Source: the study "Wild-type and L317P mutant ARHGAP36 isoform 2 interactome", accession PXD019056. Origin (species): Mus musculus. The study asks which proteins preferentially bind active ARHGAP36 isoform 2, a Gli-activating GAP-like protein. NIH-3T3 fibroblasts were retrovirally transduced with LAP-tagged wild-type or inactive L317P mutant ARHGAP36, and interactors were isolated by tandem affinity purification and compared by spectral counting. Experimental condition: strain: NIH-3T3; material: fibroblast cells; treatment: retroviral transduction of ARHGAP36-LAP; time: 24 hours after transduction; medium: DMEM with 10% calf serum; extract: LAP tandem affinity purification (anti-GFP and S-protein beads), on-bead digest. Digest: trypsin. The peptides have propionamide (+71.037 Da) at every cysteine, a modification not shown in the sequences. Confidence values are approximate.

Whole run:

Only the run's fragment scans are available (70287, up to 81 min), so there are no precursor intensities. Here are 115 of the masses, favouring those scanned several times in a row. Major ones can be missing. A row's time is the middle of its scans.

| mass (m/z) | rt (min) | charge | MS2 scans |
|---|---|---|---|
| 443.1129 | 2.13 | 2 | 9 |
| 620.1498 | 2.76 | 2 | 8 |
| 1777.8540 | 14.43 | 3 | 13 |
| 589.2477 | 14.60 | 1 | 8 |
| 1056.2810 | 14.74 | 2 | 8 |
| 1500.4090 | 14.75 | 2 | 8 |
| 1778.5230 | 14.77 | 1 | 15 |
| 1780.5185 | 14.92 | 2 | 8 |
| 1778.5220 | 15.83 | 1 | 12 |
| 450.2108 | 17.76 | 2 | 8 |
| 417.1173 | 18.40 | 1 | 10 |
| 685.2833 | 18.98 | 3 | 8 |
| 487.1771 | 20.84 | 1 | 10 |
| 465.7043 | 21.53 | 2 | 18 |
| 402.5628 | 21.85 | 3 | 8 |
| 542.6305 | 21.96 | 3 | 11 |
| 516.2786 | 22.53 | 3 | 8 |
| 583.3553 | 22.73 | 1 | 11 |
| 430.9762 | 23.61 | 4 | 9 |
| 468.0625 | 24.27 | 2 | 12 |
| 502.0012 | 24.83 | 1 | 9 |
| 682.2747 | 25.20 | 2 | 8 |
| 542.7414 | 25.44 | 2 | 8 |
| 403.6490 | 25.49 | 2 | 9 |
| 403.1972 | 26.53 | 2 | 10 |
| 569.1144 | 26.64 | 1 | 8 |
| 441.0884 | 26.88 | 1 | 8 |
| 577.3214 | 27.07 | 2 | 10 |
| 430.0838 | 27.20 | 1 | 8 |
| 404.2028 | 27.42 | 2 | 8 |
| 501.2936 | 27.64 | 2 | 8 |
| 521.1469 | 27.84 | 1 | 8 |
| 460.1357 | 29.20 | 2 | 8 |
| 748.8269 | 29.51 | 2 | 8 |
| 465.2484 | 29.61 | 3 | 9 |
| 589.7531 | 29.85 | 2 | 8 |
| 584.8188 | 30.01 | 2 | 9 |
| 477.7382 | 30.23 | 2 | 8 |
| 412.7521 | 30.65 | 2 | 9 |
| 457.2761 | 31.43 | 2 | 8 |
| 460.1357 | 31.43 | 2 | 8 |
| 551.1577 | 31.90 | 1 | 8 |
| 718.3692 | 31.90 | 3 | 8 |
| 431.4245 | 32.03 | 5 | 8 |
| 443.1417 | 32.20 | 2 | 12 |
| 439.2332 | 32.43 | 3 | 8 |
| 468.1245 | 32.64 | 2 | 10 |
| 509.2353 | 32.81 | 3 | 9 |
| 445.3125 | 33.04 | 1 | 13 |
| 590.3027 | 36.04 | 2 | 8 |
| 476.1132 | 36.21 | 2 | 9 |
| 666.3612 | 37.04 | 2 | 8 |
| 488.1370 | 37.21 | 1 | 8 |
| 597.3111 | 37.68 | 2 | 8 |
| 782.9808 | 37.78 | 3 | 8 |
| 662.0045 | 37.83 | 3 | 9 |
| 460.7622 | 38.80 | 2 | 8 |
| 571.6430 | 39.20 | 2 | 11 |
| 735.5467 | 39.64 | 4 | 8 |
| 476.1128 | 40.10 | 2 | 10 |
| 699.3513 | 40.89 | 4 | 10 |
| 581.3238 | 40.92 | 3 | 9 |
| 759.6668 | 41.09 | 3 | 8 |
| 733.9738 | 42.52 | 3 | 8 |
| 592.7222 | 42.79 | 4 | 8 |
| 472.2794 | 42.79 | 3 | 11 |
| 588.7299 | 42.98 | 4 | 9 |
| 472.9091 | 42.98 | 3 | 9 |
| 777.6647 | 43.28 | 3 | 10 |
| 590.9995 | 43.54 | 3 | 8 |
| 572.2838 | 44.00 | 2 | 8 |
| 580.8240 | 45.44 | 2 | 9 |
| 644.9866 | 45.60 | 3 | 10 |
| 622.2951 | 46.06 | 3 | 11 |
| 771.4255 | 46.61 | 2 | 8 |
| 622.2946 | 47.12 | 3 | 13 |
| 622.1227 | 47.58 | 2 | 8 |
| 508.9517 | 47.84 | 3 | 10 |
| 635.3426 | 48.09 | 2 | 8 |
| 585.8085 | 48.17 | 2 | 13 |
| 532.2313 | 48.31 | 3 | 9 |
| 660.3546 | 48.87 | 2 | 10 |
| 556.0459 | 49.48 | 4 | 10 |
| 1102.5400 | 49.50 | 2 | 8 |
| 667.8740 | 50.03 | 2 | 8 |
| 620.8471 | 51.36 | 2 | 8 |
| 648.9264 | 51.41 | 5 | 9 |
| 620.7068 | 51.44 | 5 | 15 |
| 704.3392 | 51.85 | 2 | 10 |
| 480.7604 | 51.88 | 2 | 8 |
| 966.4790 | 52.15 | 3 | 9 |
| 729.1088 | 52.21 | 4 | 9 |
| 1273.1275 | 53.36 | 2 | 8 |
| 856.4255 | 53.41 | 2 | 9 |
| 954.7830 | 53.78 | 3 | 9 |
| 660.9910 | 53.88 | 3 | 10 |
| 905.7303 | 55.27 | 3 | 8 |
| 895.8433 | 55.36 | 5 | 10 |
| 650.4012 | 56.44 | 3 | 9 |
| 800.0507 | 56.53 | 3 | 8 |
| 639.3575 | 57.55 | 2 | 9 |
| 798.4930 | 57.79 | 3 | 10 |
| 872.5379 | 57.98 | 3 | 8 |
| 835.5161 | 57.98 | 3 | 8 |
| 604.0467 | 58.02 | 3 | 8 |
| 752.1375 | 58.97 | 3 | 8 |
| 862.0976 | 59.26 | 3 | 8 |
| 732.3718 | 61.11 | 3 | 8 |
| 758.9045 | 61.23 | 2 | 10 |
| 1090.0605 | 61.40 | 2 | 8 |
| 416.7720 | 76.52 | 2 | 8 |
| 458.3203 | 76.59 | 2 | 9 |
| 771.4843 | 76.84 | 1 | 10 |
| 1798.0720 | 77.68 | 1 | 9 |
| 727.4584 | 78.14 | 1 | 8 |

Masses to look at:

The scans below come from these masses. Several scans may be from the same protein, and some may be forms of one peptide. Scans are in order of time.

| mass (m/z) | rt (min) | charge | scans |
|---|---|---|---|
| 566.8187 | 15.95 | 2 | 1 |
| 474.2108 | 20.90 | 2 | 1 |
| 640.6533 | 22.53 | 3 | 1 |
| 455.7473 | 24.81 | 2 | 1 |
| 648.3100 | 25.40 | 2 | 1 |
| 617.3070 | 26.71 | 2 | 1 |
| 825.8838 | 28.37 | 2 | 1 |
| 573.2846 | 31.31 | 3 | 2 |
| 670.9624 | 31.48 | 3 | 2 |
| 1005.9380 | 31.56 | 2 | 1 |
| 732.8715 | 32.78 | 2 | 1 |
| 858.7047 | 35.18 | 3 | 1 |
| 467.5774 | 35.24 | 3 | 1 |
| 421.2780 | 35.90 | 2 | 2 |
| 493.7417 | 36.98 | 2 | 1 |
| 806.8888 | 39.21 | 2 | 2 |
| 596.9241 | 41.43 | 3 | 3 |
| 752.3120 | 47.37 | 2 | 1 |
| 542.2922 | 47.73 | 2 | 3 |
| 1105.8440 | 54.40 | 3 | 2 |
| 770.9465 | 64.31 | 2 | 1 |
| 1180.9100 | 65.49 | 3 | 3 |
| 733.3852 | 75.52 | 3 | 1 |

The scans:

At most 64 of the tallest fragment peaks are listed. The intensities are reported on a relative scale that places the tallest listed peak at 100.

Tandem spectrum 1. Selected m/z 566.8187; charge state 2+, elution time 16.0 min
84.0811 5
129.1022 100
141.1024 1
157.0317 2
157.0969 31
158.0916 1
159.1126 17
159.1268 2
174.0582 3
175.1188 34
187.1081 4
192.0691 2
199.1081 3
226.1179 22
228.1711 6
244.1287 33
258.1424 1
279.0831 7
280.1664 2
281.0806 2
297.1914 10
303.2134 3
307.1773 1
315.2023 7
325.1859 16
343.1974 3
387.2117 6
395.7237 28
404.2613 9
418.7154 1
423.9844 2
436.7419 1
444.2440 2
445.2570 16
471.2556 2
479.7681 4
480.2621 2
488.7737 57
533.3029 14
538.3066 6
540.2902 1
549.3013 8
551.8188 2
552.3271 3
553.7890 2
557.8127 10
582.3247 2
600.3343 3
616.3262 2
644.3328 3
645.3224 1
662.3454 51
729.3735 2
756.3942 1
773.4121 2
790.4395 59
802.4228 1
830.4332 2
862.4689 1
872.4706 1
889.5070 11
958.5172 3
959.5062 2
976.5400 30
Assigned peaks:
y1 +R: 175.12
y2 +K: 303.21
y3 +T: 404.26
y7: 790.44
y7++: 395.72
b3 +QIT: 343.20
b4 +T: 444.24
b7 +TSP: 729.37
b9 +TK: 958.52
b9++: 479.77
y1-NH3: 158.09
y7-NH3: 773.41
y7-NH3++: 387.21
b3-H2O: 325.19
a3: 315.20
p-H2O++: 557.81
immonium K-NH3: 84.08
Match: QITTTSPTKR 95%
From: Collagen alpha-1(XXVII) chain (Col27a1, Q5QNQ9)

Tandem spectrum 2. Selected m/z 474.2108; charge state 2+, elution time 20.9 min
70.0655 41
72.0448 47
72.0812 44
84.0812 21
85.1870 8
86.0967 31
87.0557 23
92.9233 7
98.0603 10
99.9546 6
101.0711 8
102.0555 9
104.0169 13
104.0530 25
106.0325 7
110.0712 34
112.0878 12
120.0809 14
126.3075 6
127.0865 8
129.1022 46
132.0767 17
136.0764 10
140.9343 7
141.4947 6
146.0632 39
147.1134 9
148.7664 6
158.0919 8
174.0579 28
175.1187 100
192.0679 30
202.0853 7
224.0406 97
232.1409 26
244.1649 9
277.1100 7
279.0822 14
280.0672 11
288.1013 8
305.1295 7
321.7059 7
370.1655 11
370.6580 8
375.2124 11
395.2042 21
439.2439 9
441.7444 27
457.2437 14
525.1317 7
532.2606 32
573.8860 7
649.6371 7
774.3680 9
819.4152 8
Assigned peaks:
y1 +R: 175.12
y2 +G: 232.14
y3 +Y: 395.20
y4 +H: 532.26
y6 +NQ: 774.37
b1 +[+42.0106]-M: 174.06
b2 +N: 288.10
b4++ +QH: 277.11
y1-NH3: 158.09
a1: 146.06
immonium N: 87.06
immonium Q: 101.07
immonium M: 104.05
immonium H: 110.07
immonium R-NH3: 112.09
immonium Y: 136.08
Match: [+42.0106]-MNQHYGR 99%
From: RNA/RNP complex-1-interacting phosphatase (Dusp11, Q6NXK5)

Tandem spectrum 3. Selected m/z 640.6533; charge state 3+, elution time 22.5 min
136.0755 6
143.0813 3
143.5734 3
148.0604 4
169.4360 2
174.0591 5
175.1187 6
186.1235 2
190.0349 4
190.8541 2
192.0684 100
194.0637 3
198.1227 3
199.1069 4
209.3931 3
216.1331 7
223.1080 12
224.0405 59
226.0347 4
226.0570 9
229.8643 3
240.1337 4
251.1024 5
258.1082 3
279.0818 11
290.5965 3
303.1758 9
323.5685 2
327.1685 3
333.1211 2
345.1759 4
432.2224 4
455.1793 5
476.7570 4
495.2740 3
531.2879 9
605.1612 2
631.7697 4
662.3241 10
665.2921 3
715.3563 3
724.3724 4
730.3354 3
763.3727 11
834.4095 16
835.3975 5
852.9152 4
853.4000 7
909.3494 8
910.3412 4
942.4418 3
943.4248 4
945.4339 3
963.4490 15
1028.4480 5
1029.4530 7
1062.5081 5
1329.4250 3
Assigned peaks:
y1 +R: 175.12
y2 +Q: 303.18
y3 +E: 432.22
y4 +V: 531.29
y5 +M: 662.32
y6 +T: 763.37
y7 +A: 834.41
y8 +E: 963.45
y9 +V: 1062.51
y14++: 852.92
b2 +SK: 216.13
b3 +E: 345.18
b6 +EQQ: 730.34
y8-H2O: 945.43
y12-NH3++: 715.36
b2-H2O: 198.12
b2-NH3: 199.11
b3-H2O: 327.17
Match: SKEEQQKVEATMVEQR 99%
From: Small ribosomal subunit protein uS5m (Mrps5, Q99N87)

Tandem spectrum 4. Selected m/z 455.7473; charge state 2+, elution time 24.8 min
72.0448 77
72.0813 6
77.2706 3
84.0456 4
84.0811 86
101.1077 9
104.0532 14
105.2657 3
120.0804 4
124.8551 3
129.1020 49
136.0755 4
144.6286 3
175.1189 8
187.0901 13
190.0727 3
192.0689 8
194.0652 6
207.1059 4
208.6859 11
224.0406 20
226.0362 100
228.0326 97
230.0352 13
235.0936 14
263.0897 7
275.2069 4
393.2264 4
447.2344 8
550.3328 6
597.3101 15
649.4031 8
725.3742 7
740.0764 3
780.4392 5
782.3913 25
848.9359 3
Assigned peaks:
y1 +R: 175.12
y3 +AF: 393.23
y5 +GF: 597.31
y6 +Q: 725.37
y7 +G: 782.39
a1: 101.11
p-NH3++: 447.23
immonium Q-NH3: 84.05
immonium K-NH3: 84.08
immonium F: 120.08
Match: KGQGFAFR 90%
From: Thyroid transcription factor 1-associated protein 26 (Ccdc59, Q8R2N0)

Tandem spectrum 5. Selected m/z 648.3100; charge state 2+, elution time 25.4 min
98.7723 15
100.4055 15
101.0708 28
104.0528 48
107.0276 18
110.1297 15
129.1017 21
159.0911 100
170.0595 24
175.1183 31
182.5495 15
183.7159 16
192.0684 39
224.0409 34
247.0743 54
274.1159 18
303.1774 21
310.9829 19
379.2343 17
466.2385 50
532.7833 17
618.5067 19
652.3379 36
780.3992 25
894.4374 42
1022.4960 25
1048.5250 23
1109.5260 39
Assigned peaks:
y1 +R: 175.12
y2 +Q: 303.18
y3 +Y: 466.24
y5 +SV: 652.34
y6 +Q: 780.40
y7 +N: 894.44
y8 +Q: 1022.50
y9 +S: 1109.53
b2 +WS: 274.12
immonium Q: 101.07
immonium W: 159.09
Match: WSQNQSVYQR 99%
From: RNA/RNP complex-1-interacting phosphatase (Dusp11, Q6NXK5)

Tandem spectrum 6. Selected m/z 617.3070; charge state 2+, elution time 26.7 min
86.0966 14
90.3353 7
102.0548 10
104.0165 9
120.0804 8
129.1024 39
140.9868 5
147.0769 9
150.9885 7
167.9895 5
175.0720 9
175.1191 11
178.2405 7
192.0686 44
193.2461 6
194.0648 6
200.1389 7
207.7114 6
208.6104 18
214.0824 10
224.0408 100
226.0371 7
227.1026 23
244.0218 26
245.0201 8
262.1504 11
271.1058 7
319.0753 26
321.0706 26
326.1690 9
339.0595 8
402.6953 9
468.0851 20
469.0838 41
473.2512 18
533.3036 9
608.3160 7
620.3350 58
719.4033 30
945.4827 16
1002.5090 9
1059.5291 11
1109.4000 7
Assigned peaks:
y1 +R: 175.12
y2 +S: 262.15
y5 +ALS: 533.30
y6 +S: 620.34
y7 +V: 719.40
y9 +PE: 945.48
y9++: 473.25
y10 +G: 1002.51
y11 +G: 1059.53
b2 +SS: 175.07
b3-H2O: 214.08
b4-H2O: 271.11
a2: 147.08
internal PEV: 326.17
immonium L/I: 86.10
immonium E: 102.05
Match: SSGGPEVSALSSR 99%
From: Holliday junction recognition protein (Hjurp, Q6PG16)

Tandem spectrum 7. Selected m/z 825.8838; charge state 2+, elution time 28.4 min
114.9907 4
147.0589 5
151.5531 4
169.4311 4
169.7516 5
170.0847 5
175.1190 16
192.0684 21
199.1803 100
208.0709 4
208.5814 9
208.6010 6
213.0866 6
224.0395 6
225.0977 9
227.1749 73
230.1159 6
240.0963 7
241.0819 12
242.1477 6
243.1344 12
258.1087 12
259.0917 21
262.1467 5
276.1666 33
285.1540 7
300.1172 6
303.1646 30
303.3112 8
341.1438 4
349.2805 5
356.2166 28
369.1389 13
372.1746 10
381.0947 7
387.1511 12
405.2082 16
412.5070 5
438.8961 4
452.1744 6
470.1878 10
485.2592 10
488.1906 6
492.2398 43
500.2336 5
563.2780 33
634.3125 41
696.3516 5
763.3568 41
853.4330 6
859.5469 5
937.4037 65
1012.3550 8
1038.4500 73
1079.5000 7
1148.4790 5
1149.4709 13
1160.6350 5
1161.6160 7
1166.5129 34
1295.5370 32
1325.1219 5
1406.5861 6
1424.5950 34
Assigned peaks:
y1 +R: 175.12
y2 +T: 276.17
y3 +E: 405.21
y4 +S: 492.24
y5 +A: 563.28
y6 +A: 634.31
y7 +E: 763.36
y8 +C: 937.40
y9 +T: 1038.45
y10 +Q: 1166.51
y12 +EE: 1424.60
b2 +LL: 227.17
b3 +E: 356.22
b4 +E: 485.26
y10-NH3: 1149.47
y12-H2O: 1406.59
b6-H2O: 696.35
a2: 199.18
internal EQ-H2O: 240.10
internal EE-H2O: 241.08
internal LE: 243.13
internal EQ: 258.11
internal EE: 259.09
internal EEQ-H2O: 369.14
internal LEE: 372.17
internal EEQ: 387.15
internal LEEQ: 500.23
Match: LLEEQTCEAASETR 99%
From: A-kinase anchor protein 8 (Akap8, Q9DBR0)

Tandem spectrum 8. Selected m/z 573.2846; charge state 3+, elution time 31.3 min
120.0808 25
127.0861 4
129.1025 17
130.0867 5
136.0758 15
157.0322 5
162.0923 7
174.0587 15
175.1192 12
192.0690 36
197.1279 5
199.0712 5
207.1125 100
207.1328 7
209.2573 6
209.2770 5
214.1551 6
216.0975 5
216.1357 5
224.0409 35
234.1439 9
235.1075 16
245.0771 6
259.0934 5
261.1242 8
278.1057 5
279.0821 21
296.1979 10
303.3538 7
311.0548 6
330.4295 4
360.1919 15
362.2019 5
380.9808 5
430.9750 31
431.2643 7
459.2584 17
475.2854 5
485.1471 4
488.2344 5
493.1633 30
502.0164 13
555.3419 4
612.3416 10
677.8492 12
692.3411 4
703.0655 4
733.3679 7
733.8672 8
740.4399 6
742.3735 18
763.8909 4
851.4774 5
Assigned peaks:
y2 +SK: 234.14
y3 +Q: 362.20
y4 +L: 475.29
y5 +H: 612.34
y6 +K: 740.44
y11++: 677.85
y12++ +E: 742.37
b2 +SF: 235.11
y1-H2O: 129.10
y1-NH3: 130.09
y2-H2O: 216.14
y7-NH3: 851.48
y12-H2O++: 733.37
a2: 207.11
immonium F: 120.08
y12-H2O++ 13C: 733.87
Match: SFEDEEIQKHLQSK 99%
From: A-kinase anchor protein 8 (Akap8, Q9DBR0)

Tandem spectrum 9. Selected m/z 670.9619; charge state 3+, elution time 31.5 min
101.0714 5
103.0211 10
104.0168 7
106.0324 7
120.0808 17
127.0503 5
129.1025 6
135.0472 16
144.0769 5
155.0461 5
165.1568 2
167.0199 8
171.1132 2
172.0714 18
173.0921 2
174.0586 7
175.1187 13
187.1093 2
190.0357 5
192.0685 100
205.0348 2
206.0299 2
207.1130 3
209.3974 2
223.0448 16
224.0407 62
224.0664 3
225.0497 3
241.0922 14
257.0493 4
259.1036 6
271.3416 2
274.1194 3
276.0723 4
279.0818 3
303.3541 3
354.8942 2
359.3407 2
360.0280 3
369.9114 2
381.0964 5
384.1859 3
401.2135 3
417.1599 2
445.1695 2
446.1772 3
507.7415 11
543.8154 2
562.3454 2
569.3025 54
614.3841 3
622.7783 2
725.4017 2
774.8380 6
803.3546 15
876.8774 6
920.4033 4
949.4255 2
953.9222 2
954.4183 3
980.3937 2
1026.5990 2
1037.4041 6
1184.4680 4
Assigned peaks:
y1 +R: 175.12
y3 +PE: 401.21
y5 +PA: 569.30
y8++ +CRD: 507.74
y13++: 774.84
y14++ +G: 803.35
y16++ +SF: 920.40
b2 +NG: 172.07
b3 +S: 259.10
y3-NH3: 384.19
b2-NH3: 155.05
b3-H2O: 241.09
a2: 144.08
internal DCR: 446.18
immonium F: 120.08
Match: NGSFGGTFNDCRDPAPER 90%
From: A-kinase anchor protein 8 (Akap8, Q9DBR0)

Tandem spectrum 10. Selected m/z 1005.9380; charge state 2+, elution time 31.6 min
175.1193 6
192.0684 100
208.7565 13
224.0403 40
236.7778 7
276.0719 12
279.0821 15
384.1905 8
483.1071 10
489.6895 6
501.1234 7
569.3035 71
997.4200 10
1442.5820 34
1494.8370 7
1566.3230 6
Assigned peaks:
y1 +R: 175.12
y5: 569.30
b10: 997.42
b13 +CRD: 1442.58
y3-NH3: 384.19
Match: NGSFGGTFNDCRDPAPER 60%; or another sequence or form 40%
From: A-kinase anchor protein 8 (Akap8, Q9DBR0), if the peptide is right

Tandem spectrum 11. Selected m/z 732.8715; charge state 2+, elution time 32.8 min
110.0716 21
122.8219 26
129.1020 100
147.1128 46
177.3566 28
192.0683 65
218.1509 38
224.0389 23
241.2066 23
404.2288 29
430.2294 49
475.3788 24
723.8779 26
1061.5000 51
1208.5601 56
Assigned peaks:
y1 +K: 147.11
y2 +A: 218.15
y4 +PD: 430.23
y9: 1061.50
y10 +F: 1208.56
b3 +KQF: 404.23
y1-H2O: 129.10
p-H2O++: 723.88
Match: KQFPLYEEPDAK 90%
From: A-kinase anchor protein 8 (Akap8, Q9DBR0)

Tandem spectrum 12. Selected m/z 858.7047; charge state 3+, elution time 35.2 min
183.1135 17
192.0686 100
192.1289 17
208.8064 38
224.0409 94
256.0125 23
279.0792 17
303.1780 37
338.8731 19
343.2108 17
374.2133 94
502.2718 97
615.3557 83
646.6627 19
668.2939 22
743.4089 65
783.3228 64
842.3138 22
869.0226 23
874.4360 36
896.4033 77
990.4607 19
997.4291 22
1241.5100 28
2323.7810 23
Assigned peaks:
y2 +QR: 303.18
y3 +A: 374.21
y4 +Q: 502.27
y5 +L: 615.36
y6 +Q: 743.41
y7 +M: 874.44
b6: 668.29
b7 +D: 783.32
b8 +L: 896.40
b11 +TDE: 1241.51
b15-NH3++: 842.31
Match: RPSPDDDLTDEDNDDMQLQAQR 90%
From: E3 ubiquitin-protein ligase NEDD4 (Nedd4, P46935)

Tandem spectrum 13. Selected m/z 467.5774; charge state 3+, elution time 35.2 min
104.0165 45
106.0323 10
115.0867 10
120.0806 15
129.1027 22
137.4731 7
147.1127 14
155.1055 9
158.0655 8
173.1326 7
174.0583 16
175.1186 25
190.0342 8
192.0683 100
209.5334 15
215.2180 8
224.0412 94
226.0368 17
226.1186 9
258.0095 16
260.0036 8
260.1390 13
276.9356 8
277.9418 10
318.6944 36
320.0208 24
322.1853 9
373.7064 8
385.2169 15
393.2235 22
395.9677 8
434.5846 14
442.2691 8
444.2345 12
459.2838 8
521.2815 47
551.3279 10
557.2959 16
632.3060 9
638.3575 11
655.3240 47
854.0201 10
Assigned peaks:
y1 +R: 175.12
y2 +F: 322.19
y3 +A: 393.22
y4 +Q: 521.28
y9++: 557.30
b3 +TWR: 444.23
b5 +PN: 655.32
y5-NH3: 632.31
a2: 260.14
immonium F: 120.08
Match: TWRPNPQQAFR 99%
From: Thyroid transcription factor 1-associated protein 26 (Ccdc59, Q8R2N0)

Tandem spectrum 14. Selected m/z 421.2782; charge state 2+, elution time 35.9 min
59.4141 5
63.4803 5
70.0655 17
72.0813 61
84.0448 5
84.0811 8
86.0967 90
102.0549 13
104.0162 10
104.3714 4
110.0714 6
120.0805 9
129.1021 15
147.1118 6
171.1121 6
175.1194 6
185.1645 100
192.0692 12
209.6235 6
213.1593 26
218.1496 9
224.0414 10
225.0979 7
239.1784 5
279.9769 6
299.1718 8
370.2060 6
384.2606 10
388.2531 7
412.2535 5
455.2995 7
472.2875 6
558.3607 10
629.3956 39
Assigned peaks:
y1 +K: 147.11
y2 +A: 218.15
y4 +GL: 388.25
y6 +GI: 558.36
y7 +A: 629.40
b2 +VI: 213.16
y1-H2O: 129.10
a2: 185.16
internal GI: 171.11
internal AGIG: 299.17
immonium V: 72.08
immonium K-NH3: 84.08
immonium L/I: 86.10
Match: VIAGIGLAK 80%; or another sequence or form 20%
From: E3 ubiquitin-protein ligase NEDD4 (Nedd4, P46935), if the peptide is right

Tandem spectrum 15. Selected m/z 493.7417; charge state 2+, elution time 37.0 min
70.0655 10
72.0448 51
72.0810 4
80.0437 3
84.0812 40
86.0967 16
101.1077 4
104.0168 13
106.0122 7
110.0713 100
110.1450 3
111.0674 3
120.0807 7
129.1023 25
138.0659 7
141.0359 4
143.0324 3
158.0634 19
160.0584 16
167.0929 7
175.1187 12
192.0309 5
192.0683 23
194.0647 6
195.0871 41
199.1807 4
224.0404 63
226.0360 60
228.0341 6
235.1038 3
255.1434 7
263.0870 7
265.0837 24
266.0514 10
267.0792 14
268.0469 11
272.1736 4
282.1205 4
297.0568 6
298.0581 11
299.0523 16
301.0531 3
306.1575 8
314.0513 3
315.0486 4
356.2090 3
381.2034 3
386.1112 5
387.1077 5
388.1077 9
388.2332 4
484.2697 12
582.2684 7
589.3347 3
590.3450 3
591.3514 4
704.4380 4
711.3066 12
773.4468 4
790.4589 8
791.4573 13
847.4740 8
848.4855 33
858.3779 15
Assigned peaks:
y1 +R: 175.12
y2 +M: 306.16
y4 +FE: 582.27
y5 +E: 711.31
y6 +F: 858.38
a1: 101.11
immonium K-NH3: 84.08
immonium F: 120.08
Match: KFEFEMR 90%
From: Thyroid transcription factor 1-associated protein 26 (Ccdc59, Q8R2N0)

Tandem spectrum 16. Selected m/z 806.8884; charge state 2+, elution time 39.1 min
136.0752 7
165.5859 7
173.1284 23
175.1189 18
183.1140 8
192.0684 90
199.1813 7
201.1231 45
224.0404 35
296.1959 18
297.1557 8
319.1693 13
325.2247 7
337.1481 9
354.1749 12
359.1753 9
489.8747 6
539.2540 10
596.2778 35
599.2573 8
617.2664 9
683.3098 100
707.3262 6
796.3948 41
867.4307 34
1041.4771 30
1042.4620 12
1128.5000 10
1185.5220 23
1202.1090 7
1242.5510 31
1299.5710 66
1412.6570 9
Assigned peaks:
y1 +R: 175.12
y3 +GS: 319.17
y5 +GY: 539.25
y6 +G: 596.28
y7 +S: 683.31
y8 +I: 796.39
y9 +A: 867.43
y10 +C: 1041.48
y11 +S: 1128.50
y12 +G: 1185.52
y13 +G: 1242.55
y14 +G: 1299.57
y15 +I: 1412.66
b2 +IS: 201.12
b2-H2O: 183.11
b3-H2O: 296.20
a2: 173.13
internal CAI: 359.18
immonium Y: 136.08
Match: ISIGGGSCAISGGYGSR 99%
From: Keratin, type II cytoskeletal 6B (KRT6B, P04259, Homo sapiens) (or a close relative), a common contaminant

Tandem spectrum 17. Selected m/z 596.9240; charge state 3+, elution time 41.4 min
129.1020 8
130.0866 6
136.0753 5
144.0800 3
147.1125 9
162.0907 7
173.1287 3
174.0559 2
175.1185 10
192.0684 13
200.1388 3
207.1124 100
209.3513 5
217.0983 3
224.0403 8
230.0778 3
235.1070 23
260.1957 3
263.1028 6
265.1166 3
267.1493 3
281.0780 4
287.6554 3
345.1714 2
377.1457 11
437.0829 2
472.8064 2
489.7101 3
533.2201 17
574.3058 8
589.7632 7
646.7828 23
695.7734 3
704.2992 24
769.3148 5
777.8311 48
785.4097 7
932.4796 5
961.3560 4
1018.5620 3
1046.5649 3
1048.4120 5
Assigned peaks:
y1 +R: 175.12
y4 +NRE: 574.31
y4++: 287.66
y5++ +D: 345.17
y7++ +CD: 489.71
y8++ +S: 533.22
y9++ +I: 589.76
y10++ +N: 646.78
y11++ +D: 704.30
y12++ +F: 777.83
b2 +SF: 235.11
y8-NH3: 1048.41
y12-NH3++: 769.31
b2-H2O: 217.10
a2: 207.11
internal DN: 230.08
internal FD: 263.10
internal FDN: 377.15
Match: SFFDNISCDDNRER 99%
From: Protein LSM14 homolog A (Lsm14a, Q8K2F8)

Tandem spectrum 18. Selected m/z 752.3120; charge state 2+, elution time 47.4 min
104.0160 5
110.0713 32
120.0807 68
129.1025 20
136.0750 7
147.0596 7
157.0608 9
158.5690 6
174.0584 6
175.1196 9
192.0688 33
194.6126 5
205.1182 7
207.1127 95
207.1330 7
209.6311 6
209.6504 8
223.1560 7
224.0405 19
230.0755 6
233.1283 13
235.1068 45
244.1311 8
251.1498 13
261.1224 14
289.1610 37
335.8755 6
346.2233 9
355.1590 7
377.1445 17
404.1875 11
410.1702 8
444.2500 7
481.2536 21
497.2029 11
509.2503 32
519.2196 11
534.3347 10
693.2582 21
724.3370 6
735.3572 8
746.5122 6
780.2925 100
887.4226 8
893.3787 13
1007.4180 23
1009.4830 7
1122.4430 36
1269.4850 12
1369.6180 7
Compared with scan 17, the neutral mass is about 285.14 Da lighter. The peaks in common include that scan's b2 and y1. Shifted by that mass: scan 17's y4 to 289.16 (y2 here).
Assigned peaks:
y1 +R: 175.12
y2 +N: 289.16
y3 +D: 404.19
y4 +D: 519.22
y5 +C: 693.26
y6 +S: 780.29
y7 +I: 893.38
y8 +N: 1007.42
y9 +D: 1122.44
b2 +SF: 235.11
b4 +FD: 497.20
b6 +NI: 724.34
a2: 207.11
internal DN: 230.08
internal FDN: 377.14
internal FFD: 410.17
immonium F: 120.08
Match: SFFDNISCDDNR 99%
From: Protein LSM14 homolog A (Lsm14a, Q8K2F8)

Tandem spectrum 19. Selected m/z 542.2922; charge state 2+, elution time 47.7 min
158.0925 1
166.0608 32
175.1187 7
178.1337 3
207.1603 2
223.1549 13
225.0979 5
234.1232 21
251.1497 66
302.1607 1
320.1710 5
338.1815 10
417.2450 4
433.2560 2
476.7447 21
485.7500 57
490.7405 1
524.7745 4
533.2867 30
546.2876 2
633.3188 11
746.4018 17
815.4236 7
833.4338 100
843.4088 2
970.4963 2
Assigned peaks:
y1 +R: 175.12
y5: 633.32
y6 +L: 746.40
y7 +S: 833.43
y8 +H: 970.50
y8++: 485.75
b2 +IH: 251.15
b3 +S: 338.18
y1-NH3: 158.09
y7-H2O: 815.42
y8-H2O++: 476.74
b3-H2O: 320.17
b4-H2O: 433.26
a2: 223.15
p-H2O++: 533.29
internal HS: 225.10
Match: IHSLEELSR 99%
From: UDP-N-acetylglucosamine transferase subunit ALG14 (Alg14, Q9D081)

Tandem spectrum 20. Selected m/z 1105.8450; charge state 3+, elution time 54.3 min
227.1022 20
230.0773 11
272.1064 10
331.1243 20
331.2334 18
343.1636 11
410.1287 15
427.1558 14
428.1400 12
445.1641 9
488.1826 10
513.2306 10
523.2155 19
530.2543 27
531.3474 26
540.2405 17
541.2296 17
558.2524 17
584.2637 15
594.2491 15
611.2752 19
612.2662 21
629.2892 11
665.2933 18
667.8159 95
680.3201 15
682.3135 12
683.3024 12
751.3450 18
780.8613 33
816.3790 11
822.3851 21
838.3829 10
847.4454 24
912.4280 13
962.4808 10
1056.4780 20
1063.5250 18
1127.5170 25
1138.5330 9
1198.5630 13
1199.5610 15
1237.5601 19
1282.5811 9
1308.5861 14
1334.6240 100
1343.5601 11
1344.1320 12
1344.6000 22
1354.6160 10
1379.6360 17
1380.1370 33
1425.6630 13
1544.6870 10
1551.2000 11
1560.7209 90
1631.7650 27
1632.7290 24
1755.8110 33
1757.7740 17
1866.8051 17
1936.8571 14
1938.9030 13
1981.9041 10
Assigned peaks:
y3 +IAK: 331.23
y5 +SL: 531.35
y8 +NSD: 847.45
y9 +D: 962.48
y10 +T: 1063.53
y11 +C: 1237.56
y12 +P: 1334.62
y12++: 667.82
y14 +PE: 1560.72
y14++: 780.86
y15 +A: 1631.77
y15++: 816.38
y25++: 1308.59
y26++ +A: 1344.13
b3 +TND: 331.12
b5 +GG: 445.16
b6 +L: 558.25
b7 +A: 629.29
b15: 1379.64
b19: 1755.81
b21 +PE: 1981.90
b5-H2O: 427.16
b5-NH3: 428.14
b6-H2O: 540.24
b6-NH3: 541.23
b7-H2O: 611.28
b7-NH3: 612.27
b8-H2O: 682.31
b8-NH3: 683.30
a6: 530.25
internal PE: 227.10
internal ND: 230.08
internal PC: 272.11
internal DGGL: 343.16
internal PCTD: 488.18
Match: TNDGGLAAGSPAMHVASFAPEPCTDNSDSLIAK 90%
From: A-kinase anchor protein 8 (Akap8, Q9DBR0)

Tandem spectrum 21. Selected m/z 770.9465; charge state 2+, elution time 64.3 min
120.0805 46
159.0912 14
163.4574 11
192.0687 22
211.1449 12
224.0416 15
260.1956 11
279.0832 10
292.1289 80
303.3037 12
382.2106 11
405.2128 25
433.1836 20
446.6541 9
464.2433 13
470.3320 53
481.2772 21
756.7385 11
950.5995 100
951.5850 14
Assigned peaks:
y2 +IK: 260.20
y4 +PL: 470.33
y9: 950.60
b3 +SGF: 292.13
b4 +L: 405.21
internal PL: 211.14
internal PGLNV: 481.28
immonium F: 120.08
immonium W: 159.09
Match: SGFLWPGLNVPLIK 90%
From: Small ribosomal subunit protein uS5m (Mrps5, Q99N87)

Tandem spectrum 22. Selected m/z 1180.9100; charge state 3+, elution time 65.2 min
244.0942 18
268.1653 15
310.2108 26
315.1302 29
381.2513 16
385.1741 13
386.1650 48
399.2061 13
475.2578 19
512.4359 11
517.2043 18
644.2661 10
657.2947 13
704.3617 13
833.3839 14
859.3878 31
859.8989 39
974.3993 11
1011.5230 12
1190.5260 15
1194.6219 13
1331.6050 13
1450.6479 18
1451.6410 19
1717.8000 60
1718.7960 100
Assigned peaks:
y5: 475.26
y7 +QT: 704.36
y8 +E: 833.38
y13: 1450.65
y16 +PGI: 1717.80
y16++: 859.39
b2 +NE: 244.09
b3 +A: 315.13
b4 +A: 386.17
b5 +M: 517.20
internal IPG: 268.17
internal LPV: 310.21
internal PVIA: 381.25
internal PTAD: 385.17
internal PGIM: 399.21
y13 13C: 1451.64
y16 13C: 1718.80
Match: NEAAMPTADAGSTLPVIAIPGIMEDELEQTGAEAK 90%
From: A-kinase anchor protein 8 (Akap8, Q9DBR0)

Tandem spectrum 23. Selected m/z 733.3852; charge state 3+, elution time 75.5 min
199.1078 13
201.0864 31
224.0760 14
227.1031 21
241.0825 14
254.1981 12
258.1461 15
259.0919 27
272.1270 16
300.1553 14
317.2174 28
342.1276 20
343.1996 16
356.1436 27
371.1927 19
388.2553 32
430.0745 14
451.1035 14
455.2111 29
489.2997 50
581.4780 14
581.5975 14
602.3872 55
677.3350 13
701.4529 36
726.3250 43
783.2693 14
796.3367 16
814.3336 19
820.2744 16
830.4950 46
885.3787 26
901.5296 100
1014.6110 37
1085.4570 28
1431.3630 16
Assigned peaks:
y3 +AVK: 317.22
y4 +A: 388.26
y5 +T: 489.30
y6 +I: 602.39
y7 +V: 701.45
y8 +E: 830.50
y9 +A: 901.53
y10 +L: 1014.61
b2 +EE: 259.09
b7: 814.33
b8 +A: 885.38
b10 +AE: 1085.46
b2-H2O: 241.08
b3-H2O: 342.13
b7-H2O: 796.34
internal TP: 199.11
internal AE: 201.09
internal PE: 227.10
internal EVA: 300.16
internal PEE: 356.14
internal EVAA: 371.19
internal PEEV: 455.21
Match: EETPEEVAAEVLAEVITAAVK 99%
From: A-kinase anchor protein 8 (Akap8, Q9DBR0)

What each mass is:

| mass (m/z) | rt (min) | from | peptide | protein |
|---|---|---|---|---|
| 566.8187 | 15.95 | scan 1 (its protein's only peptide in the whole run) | QITTTSPTKR | Col27a1 (rests on one peptide) |
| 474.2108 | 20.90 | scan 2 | [+42.0106]-MNQHYGR | Dusp11 |
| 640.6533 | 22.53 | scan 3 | SKEEQQKVEATMVEQR | Mrps5 |
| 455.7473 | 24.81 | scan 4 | KGQGFAFR | Ccdc59 |
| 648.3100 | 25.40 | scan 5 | WSQNQSVYQR | Dusp11 |
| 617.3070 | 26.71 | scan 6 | SSGGPEVSALSSR | Hjurp |
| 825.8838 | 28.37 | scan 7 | LLEEQTCEAASETR | Akap8 |
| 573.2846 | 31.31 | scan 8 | SFEDEEIQKHLQSK | Akap8 |
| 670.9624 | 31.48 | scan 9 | NGSFGGTFNDCRDPAPER | Akap8 |
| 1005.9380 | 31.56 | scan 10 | NGSFGGTFNDCRDPAPER (uncertain) | Akap8, if the peptide is right |
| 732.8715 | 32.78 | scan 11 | KQFPLYEEPDAK | Akap8 |
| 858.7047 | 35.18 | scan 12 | RPSPDDDLTDEDNDDMQLQAQR | Nedd4 |
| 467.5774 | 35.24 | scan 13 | TWRPNPQQAFR | Ccdc59 |
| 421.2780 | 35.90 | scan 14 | VIAGIGLAK (uncertain) | Nedd4, if the peptide is right |
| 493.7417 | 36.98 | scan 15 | KFEFEMR | Ccdc59 |
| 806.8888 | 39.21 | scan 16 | ISIGGGSCAISGGYGSR | KRT6B of Homo sapiens (or a close relative), a contaminant |
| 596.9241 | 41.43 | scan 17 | SFFDNISCDDNRER | Lsm14a |
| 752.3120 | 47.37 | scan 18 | SFFDNISCDDNR | Lsm14a |
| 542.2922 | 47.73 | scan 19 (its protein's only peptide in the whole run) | IHSLEELSR | Alg14 (rests on one peptide) |
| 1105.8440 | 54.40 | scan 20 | TNDGGLAAGSPAMHVASFAPEPCTDNSDSLIAK | Akap8 |
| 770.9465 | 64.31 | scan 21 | SGFLWPGLNVPLIK | Mrps5 |
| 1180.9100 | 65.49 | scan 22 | NEAAMPTADAGSTLPVIAIPGIMEDELEQTGAEAK | Akap8 |
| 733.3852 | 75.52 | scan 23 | EETPEEVAAEVLAEVITAAVK | Akap8 |

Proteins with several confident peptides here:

- Scans 2 and 5: 2 peptides of RNA/RNP complex-1-interacting phosphatase (Dusp11, Q6NXK5). These scans cover residues 1-7 and 267-276 of its 321 residues.
- Scans 3 and 21: 2 peptides of Small ribosomal subunit protein uS5m (Mrps5, Q99N87). These scans cover residues 139-152 and 163-178 of its 432 residues.
- Scans 4, 13 and 15: 3 peptides of Thyroid transcription factor 1-associated protein 26 (Ccdc59, Q8R2N0). These scans cover residues 36-46, 51-58 and 186-192 of its 240 residues.
- Scans 7, 8, 9, 11, 20, 22 and 23: 7 peptides of A-kinase anchor protein 8 (Akap8, Q9DBR0). These scans cover residues 63-95, 163-180, 303-314, 396-409, 563-583, 620-633 and 648-682 of its 687 residues. Scan 10 may belong here too.
- Scans 17 and 18: 2 peptides of Protein LSM14 homolog A (Lsm14a, Q8K2F8). These scans cover residues 367-380 of its 462 residues.